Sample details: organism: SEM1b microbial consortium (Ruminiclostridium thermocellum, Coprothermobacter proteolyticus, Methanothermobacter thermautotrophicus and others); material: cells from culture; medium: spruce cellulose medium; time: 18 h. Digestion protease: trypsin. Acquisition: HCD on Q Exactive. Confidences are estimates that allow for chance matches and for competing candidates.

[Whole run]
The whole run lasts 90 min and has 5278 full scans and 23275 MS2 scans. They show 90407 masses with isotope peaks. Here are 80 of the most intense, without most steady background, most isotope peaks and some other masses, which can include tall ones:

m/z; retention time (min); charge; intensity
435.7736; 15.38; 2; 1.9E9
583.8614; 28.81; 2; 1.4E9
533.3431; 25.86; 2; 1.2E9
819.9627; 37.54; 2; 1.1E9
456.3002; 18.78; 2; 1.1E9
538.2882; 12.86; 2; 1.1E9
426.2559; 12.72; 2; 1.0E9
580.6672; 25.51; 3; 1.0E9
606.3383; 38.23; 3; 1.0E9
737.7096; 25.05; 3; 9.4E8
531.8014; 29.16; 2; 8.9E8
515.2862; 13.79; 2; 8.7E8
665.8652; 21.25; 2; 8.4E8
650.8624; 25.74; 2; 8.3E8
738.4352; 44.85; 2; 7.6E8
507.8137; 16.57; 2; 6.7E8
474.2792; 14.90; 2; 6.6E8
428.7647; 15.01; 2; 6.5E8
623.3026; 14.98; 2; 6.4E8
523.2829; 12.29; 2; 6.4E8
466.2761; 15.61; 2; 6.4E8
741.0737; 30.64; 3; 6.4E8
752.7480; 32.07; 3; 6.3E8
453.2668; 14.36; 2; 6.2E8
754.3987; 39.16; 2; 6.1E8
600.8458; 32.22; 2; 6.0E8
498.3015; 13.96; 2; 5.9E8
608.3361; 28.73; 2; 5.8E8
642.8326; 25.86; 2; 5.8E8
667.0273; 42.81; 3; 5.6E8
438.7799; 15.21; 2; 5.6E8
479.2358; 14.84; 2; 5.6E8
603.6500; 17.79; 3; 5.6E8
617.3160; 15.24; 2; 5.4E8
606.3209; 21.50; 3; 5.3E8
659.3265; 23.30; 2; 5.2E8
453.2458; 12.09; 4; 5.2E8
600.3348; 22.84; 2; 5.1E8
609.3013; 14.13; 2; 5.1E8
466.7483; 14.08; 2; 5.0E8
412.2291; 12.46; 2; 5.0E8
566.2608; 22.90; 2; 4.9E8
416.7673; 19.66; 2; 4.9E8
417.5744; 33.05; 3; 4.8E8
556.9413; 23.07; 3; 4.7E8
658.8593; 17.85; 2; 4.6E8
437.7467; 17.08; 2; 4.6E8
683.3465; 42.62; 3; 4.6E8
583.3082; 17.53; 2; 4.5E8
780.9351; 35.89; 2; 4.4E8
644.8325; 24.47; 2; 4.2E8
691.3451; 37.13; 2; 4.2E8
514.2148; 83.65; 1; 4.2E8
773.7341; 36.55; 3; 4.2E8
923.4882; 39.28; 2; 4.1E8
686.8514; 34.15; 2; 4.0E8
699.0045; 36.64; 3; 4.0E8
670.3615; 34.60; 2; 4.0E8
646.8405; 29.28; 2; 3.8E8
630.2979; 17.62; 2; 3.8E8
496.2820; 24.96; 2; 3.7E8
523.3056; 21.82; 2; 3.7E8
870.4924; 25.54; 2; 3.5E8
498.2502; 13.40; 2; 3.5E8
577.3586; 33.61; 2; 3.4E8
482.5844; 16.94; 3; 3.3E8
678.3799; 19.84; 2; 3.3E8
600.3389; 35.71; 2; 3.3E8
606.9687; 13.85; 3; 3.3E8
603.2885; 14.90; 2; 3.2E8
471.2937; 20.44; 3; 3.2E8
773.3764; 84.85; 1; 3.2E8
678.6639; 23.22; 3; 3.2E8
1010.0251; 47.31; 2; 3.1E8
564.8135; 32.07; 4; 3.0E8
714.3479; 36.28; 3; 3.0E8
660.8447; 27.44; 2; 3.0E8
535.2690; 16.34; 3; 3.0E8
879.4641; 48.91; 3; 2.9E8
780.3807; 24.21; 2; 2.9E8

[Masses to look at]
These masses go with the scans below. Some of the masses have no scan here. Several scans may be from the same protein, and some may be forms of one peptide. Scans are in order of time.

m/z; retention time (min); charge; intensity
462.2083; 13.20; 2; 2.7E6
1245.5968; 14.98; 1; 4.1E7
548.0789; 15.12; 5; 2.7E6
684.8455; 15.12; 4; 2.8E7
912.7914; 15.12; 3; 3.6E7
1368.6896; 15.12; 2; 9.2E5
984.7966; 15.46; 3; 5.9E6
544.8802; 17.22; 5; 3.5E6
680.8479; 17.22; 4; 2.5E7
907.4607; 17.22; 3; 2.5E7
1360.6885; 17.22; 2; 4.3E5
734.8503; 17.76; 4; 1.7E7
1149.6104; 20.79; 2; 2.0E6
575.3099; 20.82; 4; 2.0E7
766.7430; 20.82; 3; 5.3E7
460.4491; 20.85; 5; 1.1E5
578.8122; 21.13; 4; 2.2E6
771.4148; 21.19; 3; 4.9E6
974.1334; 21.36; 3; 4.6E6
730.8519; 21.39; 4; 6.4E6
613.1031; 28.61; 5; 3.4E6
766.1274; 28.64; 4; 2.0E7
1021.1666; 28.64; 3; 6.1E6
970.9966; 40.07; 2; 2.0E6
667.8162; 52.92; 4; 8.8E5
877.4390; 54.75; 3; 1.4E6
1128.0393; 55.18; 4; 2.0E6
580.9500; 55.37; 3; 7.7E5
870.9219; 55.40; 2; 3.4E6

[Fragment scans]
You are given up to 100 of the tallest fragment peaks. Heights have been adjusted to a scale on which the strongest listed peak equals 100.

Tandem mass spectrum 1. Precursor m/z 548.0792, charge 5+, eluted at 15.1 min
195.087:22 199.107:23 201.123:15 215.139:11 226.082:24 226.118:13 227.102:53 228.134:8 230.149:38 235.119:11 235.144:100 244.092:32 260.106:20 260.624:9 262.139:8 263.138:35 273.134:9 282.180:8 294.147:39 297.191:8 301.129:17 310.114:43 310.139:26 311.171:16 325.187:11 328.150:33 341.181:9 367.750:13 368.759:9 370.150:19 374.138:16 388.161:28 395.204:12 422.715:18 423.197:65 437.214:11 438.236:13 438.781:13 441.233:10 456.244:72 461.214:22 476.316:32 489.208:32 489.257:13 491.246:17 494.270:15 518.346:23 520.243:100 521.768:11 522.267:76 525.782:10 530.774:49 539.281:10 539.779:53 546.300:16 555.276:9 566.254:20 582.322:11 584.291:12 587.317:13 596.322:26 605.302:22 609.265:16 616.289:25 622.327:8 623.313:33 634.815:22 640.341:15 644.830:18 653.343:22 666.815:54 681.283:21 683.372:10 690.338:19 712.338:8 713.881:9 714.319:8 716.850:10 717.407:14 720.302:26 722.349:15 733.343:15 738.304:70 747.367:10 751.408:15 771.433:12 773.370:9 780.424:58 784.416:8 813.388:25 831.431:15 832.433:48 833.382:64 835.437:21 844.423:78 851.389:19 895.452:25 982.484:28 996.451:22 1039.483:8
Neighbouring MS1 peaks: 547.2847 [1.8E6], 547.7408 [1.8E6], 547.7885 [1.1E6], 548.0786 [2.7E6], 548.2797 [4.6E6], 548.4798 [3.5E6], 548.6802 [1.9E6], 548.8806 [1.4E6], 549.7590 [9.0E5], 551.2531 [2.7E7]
Match: HGDLVTKPETLNVTSYHPGAVPEM(ox)K
Conf.: 99%
Marked peaks: {"294.147": "y2", "520.243": "y4", "260.624": "y4^2+", "747.367": "y7", "844.423": "y8", "422.715": "y8^2+", "491.246": "y9^2+", "616.289": "y11^2+", "666.815": "y12^2+", "773.370": "y14^2+", "195.087": "b2", "310.114": "b3", "423.197": "b4", "522.267": "b5", "623.313": "b6", "751.408": "b7", "489.257": "b9^2+", "539.779": "b10^2+", "596.322": "b11^2+", "653.343": "b12^2+", "230.149": "y2-CH4SO", "456.244": "y4-CH4SO", "683.372": "y7-CH4SO", "780.424": "y8-CH4SO", "584.291": "y11-CH4SO^2+", "634.815": "y12-CH4SO^2+", "605.302": "b6-H2O", "831.431": "b8-NH3", "530.774": "b10-H2O^2+", "587.317": "b11-H2O^2+", "644.830": "b12-NH3^2+", "395.204": "a4", "494.270": "a5", "226.118": "PGA internal", "228.134": "GAV internal", "310.139": "PET-H2O internal", "325.187": "PGAV internal", "328.150": "PET internal", "370.150": "SYH-H2O internal", "374.138": "PEM(ox) internal", "388.161": "SYH internal", "441.233": "PETL internal", "489.208": "TSYH internal", "555.276": "PETLN internal"}

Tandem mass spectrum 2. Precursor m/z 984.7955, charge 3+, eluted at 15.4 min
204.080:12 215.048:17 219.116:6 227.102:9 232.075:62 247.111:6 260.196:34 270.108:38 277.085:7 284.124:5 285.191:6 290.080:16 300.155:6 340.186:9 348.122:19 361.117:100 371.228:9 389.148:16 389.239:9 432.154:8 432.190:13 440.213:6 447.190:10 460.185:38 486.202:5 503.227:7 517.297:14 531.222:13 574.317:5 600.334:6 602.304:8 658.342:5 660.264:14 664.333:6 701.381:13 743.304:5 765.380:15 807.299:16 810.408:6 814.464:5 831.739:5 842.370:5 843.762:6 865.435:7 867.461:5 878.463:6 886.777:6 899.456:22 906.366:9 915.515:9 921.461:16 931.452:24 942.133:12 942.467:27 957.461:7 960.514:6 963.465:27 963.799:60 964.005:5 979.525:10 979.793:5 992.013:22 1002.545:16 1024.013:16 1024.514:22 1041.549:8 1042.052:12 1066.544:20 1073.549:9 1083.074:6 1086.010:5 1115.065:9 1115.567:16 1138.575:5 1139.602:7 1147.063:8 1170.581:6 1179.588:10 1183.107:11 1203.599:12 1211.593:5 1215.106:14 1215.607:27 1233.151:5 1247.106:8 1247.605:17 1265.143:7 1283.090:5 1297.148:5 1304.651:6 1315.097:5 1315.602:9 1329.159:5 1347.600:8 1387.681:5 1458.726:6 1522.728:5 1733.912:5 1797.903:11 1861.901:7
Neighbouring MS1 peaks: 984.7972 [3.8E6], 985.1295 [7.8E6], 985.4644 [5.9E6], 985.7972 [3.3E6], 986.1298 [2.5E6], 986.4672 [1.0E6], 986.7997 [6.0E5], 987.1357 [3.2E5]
Match: AC(cam)EVAEM(diox)VGKPEIAMTHSTITM(ox)GAELK
Conf.: 65%
Other contenders: AC(cam)EVAEMVGKPEIAM(diox)THSTITM(ox)GAELK, 20%
The doubt is over which residue is modified.
Marked peaks, assuming the first: {"260.196": "y2", "389.239": "y3", "517.297": "y5", "664.333": "y6", "765.380": "y7", "878.463": "y8", "1066.544": "y10", "1203.599": "y11", "602.304": "y11^2+", "1304.651": "y12", "810.408": "y15^2+", "1147.063": "y21^2+", "1211.593": "y22^2+", "1247.106": "y23^2+", "232.075": "b2", "361.117": "b3", "460.185": "b4", "531.222": "b5", "660.264": "b6", "371.228": "y3-H2O", "600.334": "y6-CH4SO", "701.381": "y7-CH4SO", "814.464": "y8-CH4SO", "915.515": "y9-CH4SO", "1002.545": "y10-CH4SO", "1139.602": "y11-CH4SO", "1115.065": "y21-CH4SO^2+", "1179.588": "y22-CH4SO^2+", "1215.106": "y23-CH4SO^2+", "204.080": "a2", "432.190": "a4", "503.227": "a5", "963.465": "prec-CH4SO^3+", "285.191": "VGK internal", "300.155": "EVA internal", "340.186": "PEI internal", "389.148": "C(cam)EV internal", "963.799": "prec-CH4SO^3+ M+1", "1115.567": "y21-CH4SO^2+ M+1", "1215.607": "y23-CH4SO^2+ M+1", "1247.605": "y23^2+ M+1"}

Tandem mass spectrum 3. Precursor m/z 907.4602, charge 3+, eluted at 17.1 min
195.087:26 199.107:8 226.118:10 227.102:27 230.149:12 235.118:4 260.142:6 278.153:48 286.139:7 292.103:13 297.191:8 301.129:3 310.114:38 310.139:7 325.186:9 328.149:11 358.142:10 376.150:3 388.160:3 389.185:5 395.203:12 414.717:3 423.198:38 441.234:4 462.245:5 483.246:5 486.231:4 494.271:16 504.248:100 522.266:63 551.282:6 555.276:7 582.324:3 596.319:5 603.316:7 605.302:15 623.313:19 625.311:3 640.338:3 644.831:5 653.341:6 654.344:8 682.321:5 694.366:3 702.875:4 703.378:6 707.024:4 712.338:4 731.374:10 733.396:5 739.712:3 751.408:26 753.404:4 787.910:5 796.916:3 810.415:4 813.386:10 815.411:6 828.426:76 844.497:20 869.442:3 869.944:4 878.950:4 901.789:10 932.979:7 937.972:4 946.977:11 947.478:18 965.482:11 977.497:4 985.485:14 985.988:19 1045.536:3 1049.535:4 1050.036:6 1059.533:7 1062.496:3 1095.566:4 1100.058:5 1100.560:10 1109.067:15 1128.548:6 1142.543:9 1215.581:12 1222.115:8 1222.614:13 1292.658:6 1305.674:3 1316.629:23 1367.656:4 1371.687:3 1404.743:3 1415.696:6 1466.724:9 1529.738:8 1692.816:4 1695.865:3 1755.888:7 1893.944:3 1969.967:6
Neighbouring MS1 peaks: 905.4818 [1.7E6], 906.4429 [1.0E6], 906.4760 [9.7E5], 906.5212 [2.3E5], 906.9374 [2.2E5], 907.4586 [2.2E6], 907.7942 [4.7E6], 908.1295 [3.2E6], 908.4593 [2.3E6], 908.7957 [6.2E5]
Compared with scan 1, this peptide measures about 16.00 Da lighter. Shared peaks include that scan's b2, b3, b4, b5, b6, b7, b11^2+ and b12^2+. Shifted by that mass, divided by the ion's charge: scan 1's y2 to 278.153, y4 to 504.248, y7 to 731.374, y8 to 828.426, y8^2+ to 414.717.
Match: HGDLVTKPETLNVTSYHPGAVPEMK
Conf.: 99%
Marked peaks: {"278.153": "y2", "504.248": "y4", "603.316": "y5", "731.374": "y7", "828.426": "y8", "414.717": "y8^2+", "965.482": "y9", "483.246": "y9^2+", "1128.548": "y10", "1215.581": "y11", "1316.629": "y12", "1415.696": "y13", "1529.738": "y14", "1969.967": "y18", "985.485": "y18^2+", "1049.535": "y19^2+", "1100.058": "y20^2+", "195.087": "b2", "310.114": "b3", "423.198": "b4", "522.266": "b5", "623.313": "b6", "751.408": "b7", "977.497": "b9", "596.319": "b11^2+", "1305.674": "b12", "653.341": "b12^2+", "1404.743": "b13", "702.875": "b13^2+", "753.404": "b14^2+", "796.916": "b15^2+", "1755.888": "b16", "946.977": "b17^2+", "1059.533": "b20^2+", "1109.067": "b21^2+", "1222.115": "b23^2+", "260.142": "y2-H2O", "389.185": "y3-H2O", "810.415": "y8-H2O", "947.478": "y9-H2O", "292.103": "b3-H2O", "605.302": "b6-H2O", "733.396": "b7-H2O", "644.831": "b12-NH3^2+", "694.366": "b13-NH3^2+", "787.910": "b15-H2O^2+", "869.442": "b16-H2O^2+", "937.972": "b17-H2O^2+", "1100.560": "b21-NH3^2+", "395.203": "a4", "494.271": "a5", "901.789": "prec-NH3^3+", "199.107": "PE-CO internal", "226.118": "PGA internal", "227.102": "PE internal", "230.149": "TK internal", "235.118": "HP internal", "286.139": "GDL internal", "301.129": "YH internal", "310.139": "PET-H2O internal", "325.186": "PGAV internal", "328.149": "PET internal", "358.142": "PEM internal", "388.160": "SYH internal", "441.234": "PETL internal", "551.282": "PGAVPE internal", "555.276": "PETLN internal", "654.344": "PETLNV internal", "703.378": "b13^2+ M+1", "869.944": "b16-H2O^2+ M+1", "985.988": "y18^2+ M+1", "1050.036": "y19^2+ M+1", "1222.614": "b23^2+ M+1"}

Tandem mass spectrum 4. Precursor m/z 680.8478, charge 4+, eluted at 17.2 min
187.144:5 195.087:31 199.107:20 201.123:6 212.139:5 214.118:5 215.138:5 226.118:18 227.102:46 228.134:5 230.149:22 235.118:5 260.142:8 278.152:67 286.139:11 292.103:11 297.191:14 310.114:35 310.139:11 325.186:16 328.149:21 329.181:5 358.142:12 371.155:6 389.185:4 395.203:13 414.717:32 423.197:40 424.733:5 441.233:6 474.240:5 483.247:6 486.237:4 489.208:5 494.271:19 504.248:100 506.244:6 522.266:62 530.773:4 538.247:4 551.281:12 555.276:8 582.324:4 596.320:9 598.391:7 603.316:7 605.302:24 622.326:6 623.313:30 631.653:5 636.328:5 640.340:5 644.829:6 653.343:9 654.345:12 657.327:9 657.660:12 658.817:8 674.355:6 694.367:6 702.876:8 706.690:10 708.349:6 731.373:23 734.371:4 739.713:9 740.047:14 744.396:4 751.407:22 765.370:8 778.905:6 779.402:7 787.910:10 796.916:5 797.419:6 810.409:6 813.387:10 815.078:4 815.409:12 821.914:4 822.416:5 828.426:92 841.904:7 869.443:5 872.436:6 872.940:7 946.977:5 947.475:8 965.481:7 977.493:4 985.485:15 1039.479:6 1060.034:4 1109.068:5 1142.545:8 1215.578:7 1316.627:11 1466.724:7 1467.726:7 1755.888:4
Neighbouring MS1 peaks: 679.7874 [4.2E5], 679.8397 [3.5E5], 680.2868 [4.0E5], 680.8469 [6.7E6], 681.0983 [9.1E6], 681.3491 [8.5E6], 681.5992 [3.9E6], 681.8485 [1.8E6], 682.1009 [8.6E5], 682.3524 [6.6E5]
The same neutral mass as scan 3, in a different charge state and at about the same time. The peaks in common include that scan's y7, y8, y8^2+, y9, y9^2+, y11, y12 and y18^2+.
Match: HGDLVTKPETLNVTSYHPGAVPEMK
Conf.: 99%
Marked peaks: {"278.152": "y2", "504.248": "y4", "603.316": "y5", "674.355": "y6", "731.373": "y7", "828.426": "y8", "414.717": "y8^2+", "965.481": "y9", "483.247": "y9^2+", "1215.578": "y11", "1316.627": "y12", "658.817": "y12^2+", "708.349": "y13^2+", "765.370": "y14^2+", "821.914": "y15^2+", "872.436": "y16^2+", "985.485": "y18^2+", "657.327": "y18^3+", "195.087": "b2", "310.114": "b3", "423.197": "b4", "522.266": "b5", "623.313": "b6", "751.407": "b7", "424.733": "b8^2+", "977.493": "b9", "596.320": "b11^2+", "653.343": "b12^2+", "702.876": "b13^2+", "796.916": "b15^2+", "1755.888": "b16", "946.977": "b17^2+", "631.653": "b17^3+", "706.690": "b20^3+", "1109.068": "b21^2+", "739.713": "b21^3+", "815.078": "b23^3+", "260.142": "y2-H2O", "389.185": "y3-H2O", "486.237": "y4-H2O", "810.409": "y8-H2O", "947.475": "y9-H2O", "474.240": "y9-H2O^2+", "292.103": "b3-H2O", "605.302": "b6-H2O", "530.773": "b10-H2O^2+", "644.829": "b12-NH3^2+", "694.367": "b13-NH3^2+", "744.396": "b14-H2O^2+", "787.910": "b15-H2O^2+", "869.443": "b16-H2O^2+", "395.203": "a4", "494.271": "a5", "187.144": "TL-CO internal", "199.107": "PE-CO internal", "201.123": "VT internal", "212.139": "TK-H2O internal", "214.118": "NV internal", "215.138": "TL internal", "226.118": "PGA internal", "227.102": "PE internal", "228.134": "LN internal", "230.149": "TK internal", "235.118": "HP internal", "286.139": "GDL internal", "310.139": "PET-H2O internal", "325.186": "PGAV internal", "328.149": "PET internal", "329.181": "TLN internal", "358.142": "PEM internal", "441.233": "PETL internal", "489.208": "TSYH internal", "551.281": "PGAVPE internal", "555.276": "PETLN internal", "654.345": "PETLNV internal", "657.660": "y18^3+ M+1", "740.047": "b21^3+ M+1", "797.419": "b15^2+ M+1", "815.409": "b23^3+ M+1", "822.416": "y15^2+ M+1", "872.940": "y16^2+ M+1"}

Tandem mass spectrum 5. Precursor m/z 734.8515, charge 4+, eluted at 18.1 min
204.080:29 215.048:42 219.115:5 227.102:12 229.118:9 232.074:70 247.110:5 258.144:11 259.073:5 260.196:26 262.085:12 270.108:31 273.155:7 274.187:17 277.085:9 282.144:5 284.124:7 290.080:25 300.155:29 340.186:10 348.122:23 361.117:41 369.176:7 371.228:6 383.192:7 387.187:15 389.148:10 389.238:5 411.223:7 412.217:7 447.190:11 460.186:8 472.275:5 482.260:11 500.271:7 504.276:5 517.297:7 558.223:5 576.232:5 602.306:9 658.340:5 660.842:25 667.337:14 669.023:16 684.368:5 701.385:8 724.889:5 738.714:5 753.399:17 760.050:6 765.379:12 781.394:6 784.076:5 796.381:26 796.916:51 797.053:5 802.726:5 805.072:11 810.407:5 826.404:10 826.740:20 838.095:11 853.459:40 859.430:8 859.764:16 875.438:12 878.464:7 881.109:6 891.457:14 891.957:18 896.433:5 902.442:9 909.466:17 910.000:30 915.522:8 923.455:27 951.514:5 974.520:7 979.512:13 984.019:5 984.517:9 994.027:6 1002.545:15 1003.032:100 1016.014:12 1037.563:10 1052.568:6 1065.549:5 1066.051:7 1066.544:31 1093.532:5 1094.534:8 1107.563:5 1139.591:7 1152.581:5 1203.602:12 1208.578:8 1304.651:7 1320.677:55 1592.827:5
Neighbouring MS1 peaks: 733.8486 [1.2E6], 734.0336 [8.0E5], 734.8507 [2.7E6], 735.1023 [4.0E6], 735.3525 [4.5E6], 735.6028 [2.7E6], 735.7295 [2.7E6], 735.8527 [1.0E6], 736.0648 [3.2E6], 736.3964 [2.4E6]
Match: AC(cam)EVAEM(ox)VGKPEIAMTHSTITM(ox)GAELK
Conf.: 99%
Marked peaks: {"260.196": "y2", "389.238": "y3", "517.297": "y5", "765.379": "y7", "383.192": "y7^2+", "878.464": "y8", "979.512": "y9", "1066.544": "y10", "1203.602": "y11", "602.306": "y11^2+", "1304.651": "y12", "810.407": "y15^2+", "923.455": "y17^2+", "1016.014": "y19^2+", "1065.549": "y20^2+", "802.726": "y22^3+", "826.404": "y23^3+", "859.430": "y24^3+", "902.442": "y25^3+", "232.074": "b2", "361.117": "b3", "460.186": "b4", "371.228": "y3-H2O", "500.271": "y5-NH3", "701.385": "y7-CH4SO", "1002.545": "y10-CH4SO", "891.457": "y17-CH4SO^2+", "984.019": "y19-CH4SO^2+", "204.080": "a2", "282.144": "EVA-H2O internal", "300.155": "EVA internal", "340.186": "PEI internal", "348.122": "AEM(ox) internal", "389.148": "C(cam)EV internal", "411.223": "PEIA internal", "412.217": "GKPE internal", "447.190": "VAEM(ox) internal", "826.740": "y23^3+ M+1", "859.764": "y24^3+ M+1", "891.957": "y17-CH4SO^2+ M+1", "984.517": "y19-CH4SO^2+ M+1", "1066.051": "y20^2+ M+1"}
Apparently also in the isolation window: TVGELLSGKPADKIEYTEVR, 3+, precursor 735.73. Ions: b3 258.144, y2 274.187, b4 387.187, y4 504.276, y5 667.337, y6 796.381, y7 909.466, y8 1037.563, y9 1152.581, y11 1320.677, y14 1592.827

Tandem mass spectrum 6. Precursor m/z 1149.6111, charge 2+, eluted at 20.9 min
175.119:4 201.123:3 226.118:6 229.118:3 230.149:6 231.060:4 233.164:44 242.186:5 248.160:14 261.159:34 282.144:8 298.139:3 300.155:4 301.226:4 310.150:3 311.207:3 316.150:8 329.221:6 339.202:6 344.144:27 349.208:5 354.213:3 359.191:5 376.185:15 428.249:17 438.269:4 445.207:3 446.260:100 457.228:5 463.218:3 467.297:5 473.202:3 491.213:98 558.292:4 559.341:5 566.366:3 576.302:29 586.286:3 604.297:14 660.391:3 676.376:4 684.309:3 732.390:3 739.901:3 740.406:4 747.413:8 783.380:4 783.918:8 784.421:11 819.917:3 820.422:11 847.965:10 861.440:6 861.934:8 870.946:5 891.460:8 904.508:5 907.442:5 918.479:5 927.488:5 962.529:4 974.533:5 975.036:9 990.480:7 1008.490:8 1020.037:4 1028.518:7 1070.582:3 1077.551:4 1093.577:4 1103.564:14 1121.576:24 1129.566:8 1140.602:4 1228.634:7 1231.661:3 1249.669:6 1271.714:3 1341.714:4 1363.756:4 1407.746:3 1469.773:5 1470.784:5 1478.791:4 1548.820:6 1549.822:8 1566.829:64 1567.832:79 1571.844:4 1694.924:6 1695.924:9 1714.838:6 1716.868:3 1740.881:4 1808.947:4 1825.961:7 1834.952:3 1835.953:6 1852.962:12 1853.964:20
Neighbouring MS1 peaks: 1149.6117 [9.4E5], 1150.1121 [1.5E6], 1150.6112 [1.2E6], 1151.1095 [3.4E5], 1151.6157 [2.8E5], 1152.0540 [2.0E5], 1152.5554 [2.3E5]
Match: FIDDIKPGAIVTHAC(cam)TIPTTK
Conf.: 99%
Marked peaks: {"248.160": "y2", "349.208": "y3", "446.260": "y4", "559.341": "y5", "660.391": "y6", "820.422": "y7", "891.460": "y8", "1028.518": "y9", "1129.566": "y10", "1228.634": "y11", "1341.714": "y12", "1469.773": "y14", "1566.829": "y15", "783.918": "y15^2+", "1694.924": "y16", "847.965": "y16^2+", "904.508": "y17^2+", "261.159": "b2", "376.185": "b3", "491.213": "b4", "604.297": "b5", "732.390": "b6", "1070.582": "b10", "1478.791": "b14", "739.901": "b14^2+", "819.917": "b15^2+", "1852.962": "b17", "230.149": "y2-H2O", "428.249": "y4-H2O", "1548.820": "y15-H2O", "473.202": "b4-H2O", "586.286": "b5-H2O", "861.440": "b16-H2O^2+", "861.934": "b16-NH3^2+", "1834.952": "b17-H2O", "233.164": "a2", "463.218": "a4", "576.302": "a5", "1140.602": "prec-H2O^2+", "201.123": "VT internal", "226.118": "PGA internal", "229.118": "ID internal", "231.060": "DD internal", "242.186": "IK internal", "282.144": "PTT-H2O internal", "300.155": "PTT internal", "310.150": "THA internal", "339.202": "PGAI internal", "344.144": "IDD internal", "354.213": "KPGA internal", "438.269": "PGAIV internal", "457.228": "IDDI internal", "740.406": "b14^2+ M+1", "784.421": "y15^2+ M+1", "1470.784": "y14 M+1", "1549.822": "y15-H2O M+1", "1567.832": "y15 M+1", "1695.924": "y16 M+1", "1835.953": "b17-H2O M+1", "1853.964": "b17 M+1"}

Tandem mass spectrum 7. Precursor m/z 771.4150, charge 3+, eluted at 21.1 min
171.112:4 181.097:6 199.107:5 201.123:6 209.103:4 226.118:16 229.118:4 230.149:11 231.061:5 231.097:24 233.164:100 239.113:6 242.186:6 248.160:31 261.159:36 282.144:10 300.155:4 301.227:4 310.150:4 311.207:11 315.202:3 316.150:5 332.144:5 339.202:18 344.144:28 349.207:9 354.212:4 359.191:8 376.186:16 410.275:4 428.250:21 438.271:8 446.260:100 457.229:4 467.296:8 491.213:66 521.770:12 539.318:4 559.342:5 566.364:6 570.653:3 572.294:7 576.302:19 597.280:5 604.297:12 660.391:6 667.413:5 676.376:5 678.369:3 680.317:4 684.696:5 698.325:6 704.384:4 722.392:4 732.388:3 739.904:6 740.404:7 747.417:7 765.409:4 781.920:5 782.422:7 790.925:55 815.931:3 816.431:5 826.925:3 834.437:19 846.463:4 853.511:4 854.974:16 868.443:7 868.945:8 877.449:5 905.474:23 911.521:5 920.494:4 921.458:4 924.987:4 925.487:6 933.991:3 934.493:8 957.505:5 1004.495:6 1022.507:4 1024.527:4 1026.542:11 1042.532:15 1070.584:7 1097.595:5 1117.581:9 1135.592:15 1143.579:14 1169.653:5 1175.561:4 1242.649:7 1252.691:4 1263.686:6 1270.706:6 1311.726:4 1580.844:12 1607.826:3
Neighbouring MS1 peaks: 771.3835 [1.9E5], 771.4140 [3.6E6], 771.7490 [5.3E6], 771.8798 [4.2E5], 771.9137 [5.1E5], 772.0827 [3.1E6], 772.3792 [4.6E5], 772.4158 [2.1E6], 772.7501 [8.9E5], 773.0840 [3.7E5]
Compared with scan 6, this peptide measures about 14.02 Da heavier. The peaks in common include scan 6's b6, b10, b14^2+, y2, y3, y4, y5 and y6. Moved by the same mass, divided by the ion's charge: scan 6's b15^2+ to 826.925, y7 to 834.437, y8 to 905.474, y9 to 1042.532, y10 to 1143.579.
Match: FIDDIKPGAIVTHAC(pam)TIPTTK
Conf.: 90%
Marked peaks: {"248.160": "y2", "349.207": "y3", "446.260": "y4", "559.342": "y5", "660.391": "y6", "834.437": "y7", "905.474": "y8", "1042.532": "y9", "521.770": "y9^2+", "1143.579": "y10", "572.294": "y10^2+", "1242.649": "y11", "678.369": "y12^2+", "1580.844": "y15", "790.925": "y15^2+", "854.974": "y16^2+", "911.521": "y17^2+", "1026.542": "y19^2+", "684.696": "y19^3+", "722.392": "y20^3+", "261.159": "b2", "376.186": "b3", "491.213": "b4", "604.297": "b5", "732.388": "b6", "957.505": "b9", "1070.584": "b10", "1169.653": "b11", "1270.706": "b12", "704.384": "b13^2+", "739.904": "b14^2+", "826.925": "b15^2+", "877.449": "b16^2+", "933.991": "b17^2+", "230.149": "y2-H2O", "428.250": "y4-H2O", "816.431": "y7-H2O", "1024.527": "y9-H2O", "781.920": "y15-H2O^2+", "846.463": "y16-NH3^2+", "1252.691": "b12-H2O", "924.987": "b17-H2O^2+", "233.164": "a2", "576.302": "a5", "765.409": "prec-H2O^3+", "171.112": "PT-CO internal", "181.097": "PT-H2O internal", "199.107": "PT internal", "201.123": "VT internal", "209.103": "HA internal", "226.118": "PGA internal", "229.118": "ID internal", "231.061": "DD internal", "239.113": "TH internal", "242.186": "IK internal", "282.144": "PTT-H2O internal", "300.155": "PTT internal", "310.150": "THA internal", "339.202": "PGAI internal", "344.144": "IDD internal", "354.212": "KPGA internal", "438.271": "PGAIV internal", "457.229": "IDDI internal", "539.318": "PGAIVT internal", "740.404": "b14^2+ M+1", "782.422": "y15-H2O^2+ M+1", "925.487": "b17-H2O^2+ M+1"}

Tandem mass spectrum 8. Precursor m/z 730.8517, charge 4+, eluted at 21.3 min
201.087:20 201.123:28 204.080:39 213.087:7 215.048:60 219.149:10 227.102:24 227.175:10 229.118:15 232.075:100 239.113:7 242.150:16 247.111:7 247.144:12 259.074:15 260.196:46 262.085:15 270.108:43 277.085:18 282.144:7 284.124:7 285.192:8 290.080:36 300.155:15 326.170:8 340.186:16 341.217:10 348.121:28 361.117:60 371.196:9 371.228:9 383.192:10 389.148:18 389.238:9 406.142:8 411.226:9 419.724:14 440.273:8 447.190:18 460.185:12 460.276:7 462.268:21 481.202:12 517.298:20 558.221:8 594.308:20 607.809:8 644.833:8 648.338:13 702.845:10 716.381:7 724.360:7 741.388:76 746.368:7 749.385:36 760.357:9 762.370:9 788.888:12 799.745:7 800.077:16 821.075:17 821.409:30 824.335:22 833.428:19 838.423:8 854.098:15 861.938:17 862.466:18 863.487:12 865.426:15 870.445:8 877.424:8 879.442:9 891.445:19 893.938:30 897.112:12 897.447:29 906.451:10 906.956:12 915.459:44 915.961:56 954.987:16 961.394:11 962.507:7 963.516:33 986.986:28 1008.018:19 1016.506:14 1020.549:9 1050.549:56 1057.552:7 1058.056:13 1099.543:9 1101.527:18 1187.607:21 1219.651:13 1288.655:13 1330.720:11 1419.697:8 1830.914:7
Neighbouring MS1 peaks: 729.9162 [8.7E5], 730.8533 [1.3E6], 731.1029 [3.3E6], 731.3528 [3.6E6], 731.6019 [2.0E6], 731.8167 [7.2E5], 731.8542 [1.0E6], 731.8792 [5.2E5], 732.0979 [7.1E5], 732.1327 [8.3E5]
Against scan 5, this peptide measures about 16.00 Da lighter. Recurring here: scan 5's b2, b3, b4, y2, y3 and y5. Moved by the same mass: that scan's y7 to 749.385, y8 to 862.466, y9 to 963.516, y10 to 1050.549, y11 to 1187.607.
Match: AC(cam)EVAEM(ox)VGKPEIAMTHSTITMGAELK
Conf.: 99%
Marked peaks: {"260.196": "y2", "389.238": "y3", "460.276": "y4", "517.298": "y5", "648.338": "y6", "749.385": "y7", "862.466": "y8", "963.516": "y9", "1050.549": "y10", "1187.607": "y11", "594.308": "y11^2+", "1288.655": "y12", "644.833": "y12^2+", "1419.697": "y13", "915.459": "y17^2+", "1008.018": "y19^2+", "1057.552": "y20^2+", "821.075": "y23^3+", "854.098": "y24^3+", "897.112": "y25^3+", "232.075": "b2", "361.117": "b3", "460.185": "b4", "371.228": "y3-H2O", "906.451": "y17-H2O^2+", "204.080": "a2", "282.144": "EVA-H2O internal", "285.192": "VGK internal", "300.155": "EVA internal", "340.186": "PEI internal", "348.121": "AEM(ox) internal", "389.148": "C(cam)EV internal", "411.226": "PEIA internal", "447.190": "VAEM(ox) internal", "821.409": "y23^3+ M+1", "897.447": "y25^3+ M+1", "906.956": "y17-H2O^2+ M+1", "915.961": "y17^2+ M+1", "1058.056": "y20^2+ M+1"}

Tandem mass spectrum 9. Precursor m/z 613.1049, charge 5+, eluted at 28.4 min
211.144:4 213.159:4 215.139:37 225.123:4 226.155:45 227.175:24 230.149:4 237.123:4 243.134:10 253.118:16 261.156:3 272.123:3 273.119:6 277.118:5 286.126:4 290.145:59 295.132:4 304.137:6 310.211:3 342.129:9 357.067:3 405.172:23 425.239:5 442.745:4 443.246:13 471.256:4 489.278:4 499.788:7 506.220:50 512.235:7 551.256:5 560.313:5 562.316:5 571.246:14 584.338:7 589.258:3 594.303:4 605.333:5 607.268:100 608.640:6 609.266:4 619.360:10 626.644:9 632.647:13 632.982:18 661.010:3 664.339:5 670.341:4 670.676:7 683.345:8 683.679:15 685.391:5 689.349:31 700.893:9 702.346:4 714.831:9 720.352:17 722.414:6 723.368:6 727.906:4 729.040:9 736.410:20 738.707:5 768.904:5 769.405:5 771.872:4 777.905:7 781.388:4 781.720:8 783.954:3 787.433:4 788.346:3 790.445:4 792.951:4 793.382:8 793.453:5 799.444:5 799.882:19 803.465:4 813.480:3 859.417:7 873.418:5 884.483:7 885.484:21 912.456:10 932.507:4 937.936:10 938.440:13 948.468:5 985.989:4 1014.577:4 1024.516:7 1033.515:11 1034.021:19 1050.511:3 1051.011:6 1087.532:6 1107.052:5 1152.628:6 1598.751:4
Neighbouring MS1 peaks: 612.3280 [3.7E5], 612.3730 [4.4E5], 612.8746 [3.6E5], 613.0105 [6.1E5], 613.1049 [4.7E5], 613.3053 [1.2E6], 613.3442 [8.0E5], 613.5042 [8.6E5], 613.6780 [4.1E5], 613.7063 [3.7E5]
Match: ELPKPPEGAIHFTHPEDLGFEITTDDR
Conf.: 99%
Marked peaks: {"290.145": "y2", "405.172": "y3", "506.220": "y4", "607.268": "y5", "304.137": "y5^2+", "720.352": "y6", "243.134": "b2", "777.905": "b14^2+", "594.303": "b16^3+", "948.468": "b17^2+", "632.647": "b17^3+", "670.341": "b18^3+", "1033.515": "b19^2+", "689.349": "b19^3+", "1107.052": "b20^2+", "781.388": "b21^3+", "273.119": "y2-NH3", "589.258": "y5-H2O", "295.132": "y5-H2O^2+", "702.346": "y6-H2O", "937.936": "y16-H2O^2+", "225.123": "b2-H2O", "768.904": "b14-H2O^2+", "1024.516": "b19-H2O^2+", "215.139": "a2", "211.144": "LP internal", "226.155": "PK internal", "277.118": "FE internal", "342.129": "PED internal", "512.235": "PEDLG internal", "632.982": "b17^3+ M+1", "670.676": "b18^3+ M+1", "769.405": "b14-H2O^2+ M+1", "781.720": "b21^3+ M+1", "938.440": "y16-H2O^2+ M+1", "1034.021": "b19^2+ M+1"}

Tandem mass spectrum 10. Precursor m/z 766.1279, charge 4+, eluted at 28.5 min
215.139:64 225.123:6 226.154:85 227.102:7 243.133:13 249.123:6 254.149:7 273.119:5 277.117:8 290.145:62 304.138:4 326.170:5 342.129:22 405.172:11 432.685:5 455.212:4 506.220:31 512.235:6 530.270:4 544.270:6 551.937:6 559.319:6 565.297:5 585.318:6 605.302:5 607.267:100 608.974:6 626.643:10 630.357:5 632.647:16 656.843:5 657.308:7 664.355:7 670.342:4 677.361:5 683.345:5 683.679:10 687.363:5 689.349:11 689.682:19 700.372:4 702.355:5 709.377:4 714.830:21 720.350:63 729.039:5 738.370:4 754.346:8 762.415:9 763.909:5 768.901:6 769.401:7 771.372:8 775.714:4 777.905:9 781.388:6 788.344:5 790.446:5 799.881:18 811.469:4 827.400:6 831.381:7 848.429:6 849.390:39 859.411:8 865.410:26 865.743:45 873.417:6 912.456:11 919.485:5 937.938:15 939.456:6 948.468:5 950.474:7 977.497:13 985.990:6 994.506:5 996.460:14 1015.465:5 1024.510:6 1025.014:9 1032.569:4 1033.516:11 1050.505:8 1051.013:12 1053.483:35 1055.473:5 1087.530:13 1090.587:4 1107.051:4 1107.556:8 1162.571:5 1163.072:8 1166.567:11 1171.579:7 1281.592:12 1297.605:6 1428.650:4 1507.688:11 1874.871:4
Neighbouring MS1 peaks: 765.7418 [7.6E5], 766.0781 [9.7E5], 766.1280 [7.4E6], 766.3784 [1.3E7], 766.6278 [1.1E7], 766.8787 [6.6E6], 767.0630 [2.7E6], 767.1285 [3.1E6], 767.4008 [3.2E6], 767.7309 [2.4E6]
The same neutral mass as scan 9, in a different charge state and at about the same time. Shared peaks include scan 9's b20^2+, b21^3+, y2, y3, y4, y5, y5^2+ and y6.
Match: ELPKPPEGAIHFTHPEDLGFEITTDDR
Conf.: 99%
Marked peaks: {"290.145": "y2", "405.172": "y3", "506.220": "y4", "607.267": "y5", "304.138": "y5^2+", "720.350": "y6", "849.390": "y7", "996.460": "y8", "1053.483": "y9", "1166.567": "y10", "1281.592": "y11", "1507.688": "y13", "754.346": "y13^2+", "1015.465": "y17^2+", "1297.605": "y23^2+", "865.410": "y23^3+", "243.133": "b2", "919.485": "b9", "1032.569": "b10", "585.318": "b11^2+", "709.377": "b13^2+", "777.905": "b14^2+", "948.468": "b17^2+", "632.647": "b17^3+", "670.342": "b18^3+", "1033.516": "b19^2+", "689.349": "b19^3+", "1107.051": "b20^2+", "738.370": "b20^3+", "1171.579": "b21^2+", "781.388": "b21^3+", "273.119": "y2-NH3", "831.381": "y7-H2O", "937.938": "y16-H2O^2+", "225.123": "b2-H2O", "700.372": "b13-H2O^2+", "768.901": "b14-H2O^2+", "939.456": "b17-H2O^2+", "1024.510": "b19-H2O^2+", "1025.014": "b19-NH3^2+", "1162.571": "b21-H2O^2+", "215.139": "a2", "226.154": "PK internal", "227.102": "PE internal", "249.123": "FT internal", "277.117": "FE internal", "342.129": "PED internal", "455.212": "PEDL internal", "512.235": "PEDLG internal", "565.297": "PPEGAI internal", "605.302": "PEGAIH internal", "689.682": "b19^3+ M+1", "769.401": "b14-H2O^2+ M+1", "865.743": "y23^3+ M+1", "1107.556": "b20^2+ M+1", "1163.072": "b21-H2O^2+ M+1"}

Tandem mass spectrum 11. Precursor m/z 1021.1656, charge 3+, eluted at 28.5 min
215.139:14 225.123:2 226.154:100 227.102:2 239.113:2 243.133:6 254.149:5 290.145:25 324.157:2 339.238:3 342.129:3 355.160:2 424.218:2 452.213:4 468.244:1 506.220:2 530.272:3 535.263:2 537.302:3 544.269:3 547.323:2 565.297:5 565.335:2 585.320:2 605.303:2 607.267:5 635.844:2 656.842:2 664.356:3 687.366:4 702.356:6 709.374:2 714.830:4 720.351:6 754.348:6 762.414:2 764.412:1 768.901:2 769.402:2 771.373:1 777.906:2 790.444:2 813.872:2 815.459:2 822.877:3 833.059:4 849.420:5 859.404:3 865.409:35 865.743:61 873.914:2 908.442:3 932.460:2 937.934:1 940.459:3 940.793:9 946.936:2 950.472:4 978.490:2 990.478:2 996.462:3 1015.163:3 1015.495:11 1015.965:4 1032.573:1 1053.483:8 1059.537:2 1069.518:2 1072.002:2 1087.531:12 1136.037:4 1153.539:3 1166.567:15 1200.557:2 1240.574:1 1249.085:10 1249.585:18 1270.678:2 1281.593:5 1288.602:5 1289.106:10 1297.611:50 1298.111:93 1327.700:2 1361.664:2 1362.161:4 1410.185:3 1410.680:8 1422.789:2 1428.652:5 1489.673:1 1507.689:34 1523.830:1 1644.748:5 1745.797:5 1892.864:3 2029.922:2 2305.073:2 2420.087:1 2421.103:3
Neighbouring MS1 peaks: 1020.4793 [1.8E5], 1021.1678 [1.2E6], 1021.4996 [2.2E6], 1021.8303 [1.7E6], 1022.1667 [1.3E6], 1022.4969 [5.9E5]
The same neutral mass as scan 10, at another charge and at about the same time. The peaks in common include scan 10's y6, y8, y9, y10, y11, y13, y13^2+ and y23^2+.
Match: ELPKPPEGAIHFTHPEDLGFEITTDDR
Conf.: 99%
Marked peaks: {"290.145": "y2", "506.220": "y4", "607.267": "y5", "720.351": "y6", "996.462": "y8", "1053.483": "y9", "1166.567": "y10", "1281.593": "y11", "1507.689": "y13", "754.348": "y13^2+", "1644.748": "y14", "822.877": "y14^2+", "1745.797": "y15", "1892.864": "y16", "946.936": "y16^2+", "2029.922": "y17", "1072.002": "y18^2+", "1136.037": "y20^2+", "1200.557": "y21^2+", "1249.085": "y22^2+", "1297.611": "y23^2+", "1361.664": "y24^2+", "1410.185": "y25^2+", "940.459": "y25^3+", "243.133": "b2", "565.335": "b5", "1032.573": "b10", "585.320": "b11^2+", "709.374": "b13^2+", "777.906": "b14^2+", "1489.673": "y13-H2O", "813.872": "y14-H2O^2+", "937.934": "y16-H2O^2+", "1240.574": "y22-NH3^2+", "1288.602": "y23-H2O^2+", "1289.106": "y23-NH3^2+", "225.123": "b2-H2O", "547.323": "b5-H2O", "768.901": "b14-H2O^2+", "215.139": "a2", "1015.163": "prec-H2O^3+", "1015.495": "prec-NH3^3+", "324.157": "PPE internal", "339.238": "LPK internal", "342.129": "PED internal", "355.160": "PEGA internal", "452.213": "PPEGA internal", "468.244": "PEGAI internal", "565.297": "PPEGAI internal", "605.303": "PEGAIH internal", "769.402": "b14-H2O^2+ M+1", "940.793": "y25^3+ M+1", "1249.585": "y22^2+ M+1", "1298.111": "y23^2+ M+1", "1362.161": "y24^2+ M+1", "1410.680": "y25^2+ M+1"}

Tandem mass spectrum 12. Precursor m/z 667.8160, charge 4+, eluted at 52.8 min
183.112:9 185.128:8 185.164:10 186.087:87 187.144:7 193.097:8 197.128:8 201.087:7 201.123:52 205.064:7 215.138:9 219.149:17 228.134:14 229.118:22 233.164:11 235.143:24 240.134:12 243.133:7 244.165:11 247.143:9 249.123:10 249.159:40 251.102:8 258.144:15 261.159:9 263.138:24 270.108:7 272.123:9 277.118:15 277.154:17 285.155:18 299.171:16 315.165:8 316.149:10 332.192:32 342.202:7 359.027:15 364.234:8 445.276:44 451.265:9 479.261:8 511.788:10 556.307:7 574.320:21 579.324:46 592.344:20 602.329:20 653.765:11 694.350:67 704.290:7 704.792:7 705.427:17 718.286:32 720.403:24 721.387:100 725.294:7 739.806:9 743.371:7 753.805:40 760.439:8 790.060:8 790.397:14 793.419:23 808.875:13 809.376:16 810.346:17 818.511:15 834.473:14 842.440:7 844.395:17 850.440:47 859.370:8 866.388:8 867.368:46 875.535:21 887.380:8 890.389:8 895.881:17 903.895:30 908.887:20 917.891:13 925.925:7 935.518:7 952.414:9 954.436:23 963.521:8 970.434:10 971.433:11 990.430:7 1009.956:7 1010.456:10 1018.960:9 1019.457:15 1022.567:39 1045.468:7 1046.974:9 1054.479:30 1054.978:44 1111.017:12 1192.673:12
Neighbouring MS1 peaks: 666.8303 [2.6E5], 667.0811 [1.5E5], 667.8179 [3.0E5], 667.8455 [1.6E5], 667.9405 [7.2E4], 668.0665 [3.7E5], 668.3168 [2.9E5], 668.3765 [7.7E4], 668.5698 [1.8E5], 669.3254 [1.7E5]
Match: GQVYIAEGYASEEAINTLFELGQK, carrying a calcium ion in place of two protons (+37.947 Da) at an undetermined site
Conf.: 90%
Marked peaks: {"332.192": "y3", "445.276": "y4", "574.320": "y5", "721.387": "y6", "834.473": "y7", "935.518": "y8", "808.875": "y14^2+", "844.395": "y15^2+", "925.925": "y16^2+", "954.436": "y17^2+", "1018.960": "y18^2+", "1054.479": "y19^2+", "1111.017": "y20^2+", "186.087": "b2", "285.155": "b3", "258.144": "y2-NH3", "315.165": "y3-NH3", "556.307": "y5-H2O", "1009.956": "y18-H2O^2+", "1045.468": "y19-H2O^2+", "743.371": "b7-H2O", "299.171": "AIN internal", "809.376": "y14^2+ M+1", "1010.456": "y18-H2O^2+ M+1", "1019.457": "y18^2+ M+1", "1054.978": "y19^2+ M+1"}

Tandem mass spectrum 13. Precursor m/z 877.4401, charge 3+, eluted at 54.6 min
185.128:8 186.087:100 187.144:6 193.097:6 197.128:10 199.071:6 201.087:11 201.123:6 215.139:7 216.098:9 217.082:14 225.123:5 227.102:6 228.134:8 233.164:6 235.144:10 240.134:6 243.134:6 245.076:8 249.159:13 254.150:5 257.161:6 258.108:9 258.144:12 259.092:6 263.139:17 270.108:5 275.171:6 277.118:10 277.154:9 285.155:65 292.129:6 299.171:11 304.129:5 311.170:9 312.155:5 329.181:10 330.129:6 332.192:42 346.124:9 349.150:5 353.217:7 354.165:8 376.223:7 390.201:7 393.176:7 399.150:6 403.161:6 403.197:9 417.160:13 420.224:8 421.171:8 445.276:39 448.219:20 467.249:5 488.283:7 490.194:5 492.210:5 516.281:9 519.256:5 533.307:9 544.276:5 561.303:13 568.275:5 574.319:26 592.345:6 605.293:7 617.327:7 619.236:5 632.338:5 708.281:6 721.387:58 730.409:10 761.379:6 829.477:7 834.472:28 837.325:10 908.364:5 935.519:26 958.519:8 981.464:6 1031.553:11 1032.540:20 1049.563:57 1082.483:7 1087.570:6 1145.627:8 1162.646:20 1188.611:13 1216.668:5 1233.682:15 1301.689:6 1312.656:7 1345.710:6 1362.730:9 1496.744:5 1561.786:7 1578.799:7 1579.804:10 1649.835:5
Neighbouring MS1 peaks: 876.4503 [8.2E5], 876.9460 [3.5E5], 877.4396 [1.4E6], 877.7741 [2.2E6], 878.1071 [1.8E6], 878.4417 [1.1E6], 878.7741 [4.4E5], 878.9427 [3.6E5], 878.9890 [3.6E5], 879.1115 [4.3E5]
Against scan 12, this peptide measures about 37.94 Da lighter. Recurring here: scan 12's b2, b3, y3, y4, y5, y6, y7 and y8.
Match: GQVYIAEGYASEEAINTLFELGQK
Conf.: 99%
Marked peaks: {"275.171": "y2", "332.192": "y3", "445.276": "y4", "574.319": "y5", "721.387": "y6", "834.472": "y7", "935.519": "y8", "1049.563": "y9", "1162.646": "y10", "1233.682": "y11", "1362.730": "y12", "1578.799": "y14", "1649.835": "y15", "186.087": "b2", "285.155": "b3", "448.219": "b4", "561.303": "b5", "632.338": "b6", "761.379": "b7", "981.464": "b9", "258.144": "y2-NH3", "1031.553": "y9-H2O", "1032.540": "y9-NH3", "516.281": "y9-H2O^2+", "1145.627": "y10-NH3", "1345.710": "y12-NH3", "1561.786": "y14-NH3", "544.276": "b5-NH3", "257.161": "a3", "420.224": "a4", "533.307": "a5", "185.128": "IA internal", "187.144": "TL-CO internal", "197.128": "TL-H2O internal", "199.071": "SE-H2O internal", "201.087": "AE internal", "215.139": "TL internal", "216.098": "NT internal", "217.082": "SE internal", "225.123": "EL-H2O internal", "228.134": "QV internal", "235.144": "VY-CO internal", "243.134": "EL internal", "249.159": "YI-CO internal", "258.108": "AEG internal", "259.092": "EE internal", "263.139": "VY internal", "277.118": "FE internal", "277.154": "YI internal", "292.129": "GYA internal", "299.171": "AIN internal", "311.170": "INT-H2O internal", "329.181": "INT internal", "330.129": "EEA internal", "346.124": "SEE internal", "376.223": "VYI internal", "390.201": "LFE internal", "417.160": "ASEE internal", "421.171": "AEGY internal", "1579.804": "y14 M+1"}

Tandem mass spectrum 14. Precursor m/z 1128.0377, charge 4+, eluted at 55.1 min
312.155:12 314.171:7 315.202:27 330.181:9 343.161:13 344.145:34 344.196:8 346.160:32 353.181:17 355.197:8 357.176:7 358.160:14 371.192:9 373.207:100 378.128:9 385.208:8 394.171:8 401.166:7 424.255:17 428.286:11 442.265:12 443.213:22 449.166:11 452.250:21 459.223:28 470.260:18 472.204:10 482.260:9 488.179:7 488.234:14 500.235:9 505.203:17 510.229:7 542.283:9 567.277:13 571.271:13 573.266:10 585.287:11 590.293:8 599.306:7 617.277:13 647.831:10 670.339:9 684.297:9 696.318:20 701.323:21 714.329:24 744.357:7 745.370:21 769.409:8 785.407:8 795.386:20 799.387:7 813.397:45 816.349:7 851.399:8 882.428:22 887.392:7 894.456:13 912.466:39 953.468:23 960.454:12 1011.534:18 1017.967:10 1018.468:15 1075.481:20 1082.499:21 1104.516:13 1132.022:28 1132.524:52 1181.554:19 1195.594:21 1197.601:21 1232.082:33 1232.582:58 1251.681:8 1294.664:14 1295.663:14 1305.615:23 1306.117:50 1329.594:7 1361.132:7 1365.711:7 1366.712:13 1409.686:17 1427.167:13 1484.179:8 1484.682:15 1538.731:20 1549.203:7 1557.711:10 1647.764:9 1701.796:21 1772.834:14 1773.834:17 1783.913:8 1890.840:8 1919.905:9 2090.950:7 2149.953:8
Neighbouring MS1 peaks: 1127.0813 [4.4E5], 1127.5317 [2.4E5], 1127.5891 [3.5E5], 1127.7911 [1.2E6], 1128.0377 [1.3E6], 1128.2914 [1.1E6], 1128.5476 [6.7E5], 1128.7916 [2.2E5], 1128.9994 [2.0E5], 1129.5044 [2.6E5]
Match: ELAGVDEVVVADPVFDNQFTVIDDFAYEDVIEAHKEDPEK at M+2
Conf.: 85%
Other contenders: ELAGVDEVVVADPVFDN(deam)QFTVIDDFAYEDVIEAHKEDPEK at M+1, 10%
Deamidation and a 13C precursor both add about 1 Da.
Marked peaks, assuming the first: {"373.207": "y3", "488.234": "y4", "617.277": "y5", "745.370": "y6", "882.428": "y7", "953.468": "y8", "1195.594": "y10", "647.831": "y11^2+", "1409.686": "y12", "1538.731": "y13", "1701.796": "y14", "851.399": "y14^2+", "1772.834": "y15", "1919.905": "y16", "960.454": "y16^2+", "1017.967": "y17^2+", "2149.953": "y18", "1075.481": "y18^2+", "1132.022": "y19^2+", "1181.554": "y20^2+", "1232.082": "y21^2+", "1305.615": "y22^2+", "1484.179": "y25^2+", "1557.711": "y26^2+", "314.171": "b3", "371.192": "b4", "470.260": "b5", "585.287": "b6", "714.329": "b7", "813.397": "b8", "912.466": "b9", "1011.534": "b10", "1197.601": "b12", "355.197": "y3-H2O", "1361.132": "y23-NH3^2+", "1549.203": "y26-NH3^2+", "353.181": "b4-H2O", "452.250": "b5-H2O", "567.277": "b6-H2O", "696.318": "b7-H2O", "795.386": "b8-H2O", "894.456": "b9-H2O", "442.265": "a5", "785.407": "a8", "312.155": "DPV internal", "343.161": "AGVD internal", "344.145": "VDE internal", "344.196": "PVF internal", "378.128": "DDF internal", "385.208": "VVAD internal", "401.166": "GVDE internal", "443.213": "VDEV internal", "449.166": "DDFA internal", "459.223": "DPVF internal", "505.203": "FDNQ internal", "510.229": "HKED internal", "573.266": "PVFDN internal", "701.323": "PVFDNQ internal", "1018.468": "y17^2+ M+1", "1132.524": "y19^2+ M+1", "1232.582": "y21^2+ M+1", "1306.117": "y22^2+ M+1", "1484.682": "y25^2+ M+1", "1773.834": "y15 M+1"}

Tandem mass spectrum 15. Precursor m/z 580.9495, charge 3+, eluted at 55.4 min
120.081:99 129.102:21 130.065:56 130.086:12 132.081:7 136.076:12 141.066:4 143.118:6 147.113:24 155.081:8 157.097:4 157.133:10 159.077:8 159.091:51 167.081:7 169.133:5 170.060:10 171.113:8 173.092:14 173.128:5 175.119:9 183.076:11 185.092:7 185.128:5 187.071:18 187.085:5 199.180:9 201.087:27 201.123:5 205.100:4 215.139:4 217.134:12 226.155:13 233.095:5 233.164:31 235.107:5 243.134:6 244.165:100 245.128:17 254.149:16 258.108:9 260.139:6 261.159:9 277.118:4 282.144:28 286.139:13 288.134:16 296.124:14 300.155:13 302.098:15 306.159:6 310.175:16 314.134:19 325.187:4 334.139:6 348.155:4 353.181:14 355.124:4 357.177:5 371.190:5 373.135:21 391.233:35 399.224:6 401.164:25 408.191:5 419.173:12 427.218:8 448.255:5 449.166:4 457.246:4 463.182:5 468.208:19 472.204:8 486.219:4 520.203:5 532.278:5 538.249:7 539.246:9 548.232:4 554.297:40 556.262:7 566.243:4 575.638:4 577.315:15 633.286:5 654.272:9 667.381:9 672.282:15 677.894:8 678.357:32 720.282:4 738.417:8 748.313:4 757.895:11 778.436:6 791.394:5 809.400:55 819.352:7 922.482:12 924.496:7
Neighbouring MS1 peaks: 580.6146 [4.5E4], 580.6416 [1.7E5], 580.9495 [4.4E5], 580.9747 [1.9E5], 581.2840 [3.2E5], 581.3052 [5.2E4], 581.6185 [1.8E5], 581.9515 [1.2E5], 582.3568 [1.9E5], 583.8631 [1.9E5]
Match: EAVADADFIMTWFPK
Conf.: 99%
Marked peaks: {"147.113": "y1", "244.165": "y2", "391.233": "y3", "577.315": "y4", "678.357": "y5", "809.400": "y6", "922.482": "y7", "201.087": "b2", "300.155": "b3", "371.190": "b4", "486.219": "b5", "672.282": "b7", "819.352": "b8", "129.102": "y1-H2O", "130.086": "y1-NH3", "226.155": "y2-H2O", "791.394": "y6-H2O", "183.076": "b2-H2O", "282.144": "b3-H2O", "353.181": "b4-H2O", "468.208": "b5-H2O", "539.246": "b6-H2O", "654.272": "b7-H2O", "173.092": "a2", "143.118": "AV-CO internal", "159.077": "AD-CO internal", "171.113": "AV internal", "187.071": "AD internal", "205.100": "MT-CO internal", "217.134": "FP-CO internal", "233.095": "MT internal", "233.164": "FI-CO internal", "245.128": "FP internal", "258.108": "ADA internal", "260.139": "TW-CO internal", "261.159": "FI internal", "286.139": "VAD internal", "288.134": "TW internal", "302.098": "DAD internal", "334.139": "ADF internal", "357.177": "AVAD internal", "373.135": "ADAD internal", "401.164": "MTW-H2O internal", "419.173": "MTW internal", "449.166": "DADF internal", "566.243": "MTWF internal", "120.081": "immonium F", "159.091": "immonium W"}

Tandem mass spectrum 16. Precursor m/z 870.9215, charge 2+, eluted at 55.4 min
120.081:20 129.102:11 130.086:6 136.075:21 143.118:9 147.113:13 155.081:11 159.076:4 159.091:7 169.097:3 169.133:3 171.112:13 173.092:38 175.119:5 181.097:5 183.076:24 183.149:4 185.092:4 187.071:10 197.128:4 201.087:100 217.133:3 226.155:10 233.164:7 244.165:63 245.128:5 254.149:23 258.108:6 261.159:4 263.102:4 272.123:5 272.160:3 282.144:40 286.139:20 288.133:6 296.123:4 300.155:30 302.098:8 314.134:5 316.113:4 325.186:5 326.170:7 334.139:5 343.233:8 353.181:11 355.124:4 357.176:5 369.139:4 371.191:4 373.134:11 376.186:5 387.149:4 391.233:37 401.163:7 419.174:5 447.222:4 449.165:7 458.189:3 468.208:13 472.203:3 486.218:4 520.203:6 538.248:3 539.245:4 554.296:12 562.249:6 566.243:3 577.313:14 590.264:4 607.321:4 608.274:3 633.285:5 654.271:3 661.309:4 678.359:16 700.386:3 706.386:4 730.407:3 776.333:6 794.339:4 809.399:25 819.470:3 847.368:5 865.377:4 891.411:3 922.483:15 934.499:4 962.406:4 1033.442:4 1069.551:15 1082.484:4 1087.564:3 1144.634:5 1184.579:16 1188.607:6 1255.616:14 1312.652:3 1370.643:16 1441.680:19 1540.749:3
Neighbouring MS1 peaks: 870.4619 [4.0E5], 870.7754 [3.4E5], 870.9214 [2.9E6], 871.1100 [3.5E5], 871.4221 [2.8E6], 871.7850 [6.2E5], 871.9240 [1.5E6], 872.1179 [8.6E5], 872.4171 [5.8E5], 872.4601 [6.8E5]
The same neutral mass as scan 15, in a different charge state and at about the same time. Shared peaks include scan 15's b5, y1, y2, y3, y4, y5, y6 and y7.
Match: EAVADADFIMTWFPK
Conf.: 99%
Marked peaks: {"147.113": "y1", "244.165": "y2", "391.233": "y3", "577.313": "y4", "678.359": "y5", "809.399": "y6", "922.483": "y7", "1069.551": "y8", "1184.579": "y9", "1255.616": "y10", "1370.643": "y11", "1441.680": "y12", "1540.749": "y13", "201.087": "b2", "300.155": "b3", "371.191": "b4", "486.218": "b5", "129.102": "y1-H2O", "130.086": "y1-NH3", "226.155": "y2-H2O", "183.076": "b2-H2O", "282.144": "b3-H2O", "353.181": "b4-H2O", "468.208": "b5-H2O", "539.245": "b6-H2O", "654.271": "b7-H2O", "173.092": "a2", "272.160": "a3", "143.118": "AV-CO internal", "159.076": "AD-CO internal", "171.112": "AV internal", "187.071": "AD internal", "217.133": "FP-CO internal", "233.164": "FI-CO internal", "245.128": "FP internal", "258.108": "ADA internal", "261.159": "FI internal", "263.102": "DF internal", "286.139": "VAD internal", "288.133": "TW internal", "302.098": "DAD internal", "334.139": "ADF internal", "357.176": "AVAD internal", "373.134": "ADAD internal", "376.186": "DFI internal", "401.163": "MTW-H2O internal", "419.174": "MTW internal", "447.222": "ADFI internal", "449.165": "DADF internal", "566.243": "MTWF internal", "120.081": "immonium F", "159.091": "immonium W"}
Apparently also in the isolation window: VVHGGEEFTGSVLITEEVIEALER, 3+, precursor 871.79. Ions: y1 175.119, y6 730.407, y9 1087.564, y10 1188.607, b13 1312.652

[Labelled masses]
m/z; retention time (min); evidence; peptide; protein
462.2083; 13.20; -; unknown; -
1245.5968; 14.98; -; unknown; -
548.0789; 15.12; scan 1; HGDLVTKPETLNVTSYHPGAVPEM(ox)K; hmd
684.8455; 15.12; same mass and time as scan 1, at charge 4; HGDLVTKPETLNVTSYHPGAVPEM(ox)K; hmd
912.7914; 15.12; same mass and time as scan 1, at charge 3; HGDLVTKPETLNVTSYHPGAVPEM(ox)K; hmd
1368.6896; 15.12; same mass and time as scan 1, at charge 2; HGDLVTKPETLNVTSYHPGAVPEM(ox)K; hmd
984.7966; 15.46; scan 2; AC(cam)EVAEM(diox)VGKPEIAMTHSTITM(ox)GAELK (site uncertain); hmd
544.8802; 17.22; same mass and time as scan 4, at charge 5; HGDLVTKPETLNVTSYHPGAVPEMK; hmd
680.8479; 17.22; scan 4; HGDLVTKPETLNVTSYHPGAVPEMK; hmd
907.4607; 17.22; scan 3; HGDLVTKPETLNVTSYHPGAVPEMK; hmd
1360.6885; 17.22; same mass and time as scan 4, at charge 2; HGDLVTKPETLNVTSYHPGAVPEMK; hmd
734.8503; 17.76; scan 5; AC(cam)EVAEM(ox)VGKPEIAMTHSTITM(ox)GAELK; hmd
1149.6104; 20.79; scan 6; FIDDIKPGAIVTHAC(cam)TIPTTK; hmd
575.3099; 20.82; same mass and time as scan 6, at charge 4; FIDDIKPGAIVTHAC(cam)TIPTTK; hmd
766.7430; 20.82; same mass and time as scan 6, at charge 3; FIDDIKPGAIVTHAC(cam)TIPTTK; hmd
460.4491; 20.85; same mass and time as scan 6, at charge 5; FIDDIKPGAIVTHAC(cam)TIPTTK; hmd
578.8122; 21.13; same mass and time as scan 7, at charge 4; FIDDIKPGAIVTHAC(pam)TIPTTK; hmd
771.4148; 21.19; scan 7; FIDDIKPGAIVTHAC(pam)TIPTTK; hmd
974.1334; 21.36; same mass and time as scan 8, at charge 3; AC(cam)EVAEM(ox)VGKPEIAMTHSTITMGAELK; hmd
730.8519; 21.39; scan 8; AC(cam)EVAEM(ox)VGKPEIAMTHSTITMGAELK; hmd
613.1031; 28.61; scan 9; ELPKPPEGAIHFTHPEDLGFEITTDDR; hmd
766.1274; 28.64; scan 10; ELPKPPEGAIHFTHPEDLGFEITTDDR; hmd
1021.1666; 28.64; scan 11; ELPKPPEGAIHFTHPEDLGFEITTDDR; hmd
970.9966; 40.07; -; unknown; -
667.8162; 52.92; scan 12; GQVYIAEGYASEEAINTLFELGQK, carrying a calcium ion in place of two protons (+37.947 Da) at an undetermined site; hmd
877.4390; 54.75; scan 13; GQVYIAEGYASEEAINTLFELGQK; hmd
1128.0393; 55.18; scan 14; ELAGVDEVVVADPVFDNQFTVIDDFAYEDVIEAHKEDPEK at M+2; hmd
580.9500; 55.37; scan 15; EAVADADFIMTWFPK; hmd
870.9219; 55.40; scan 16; EAVADADFIMTWFPK; hmd

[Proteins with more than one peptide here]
- Scans 1, 2, 3, 4, 5, 6, 7, 8, 9, 10, 11, 12, 13, 14, 15 and 16: 7 peptides of 5,10-methenyltetrahydromethanopterin hydrogenase (hmd, O27211, Methanothermobacter thermautotrophicus). These scans cover residues 25-91, 106-147, 158-178 and 187-235 of its 344 residues.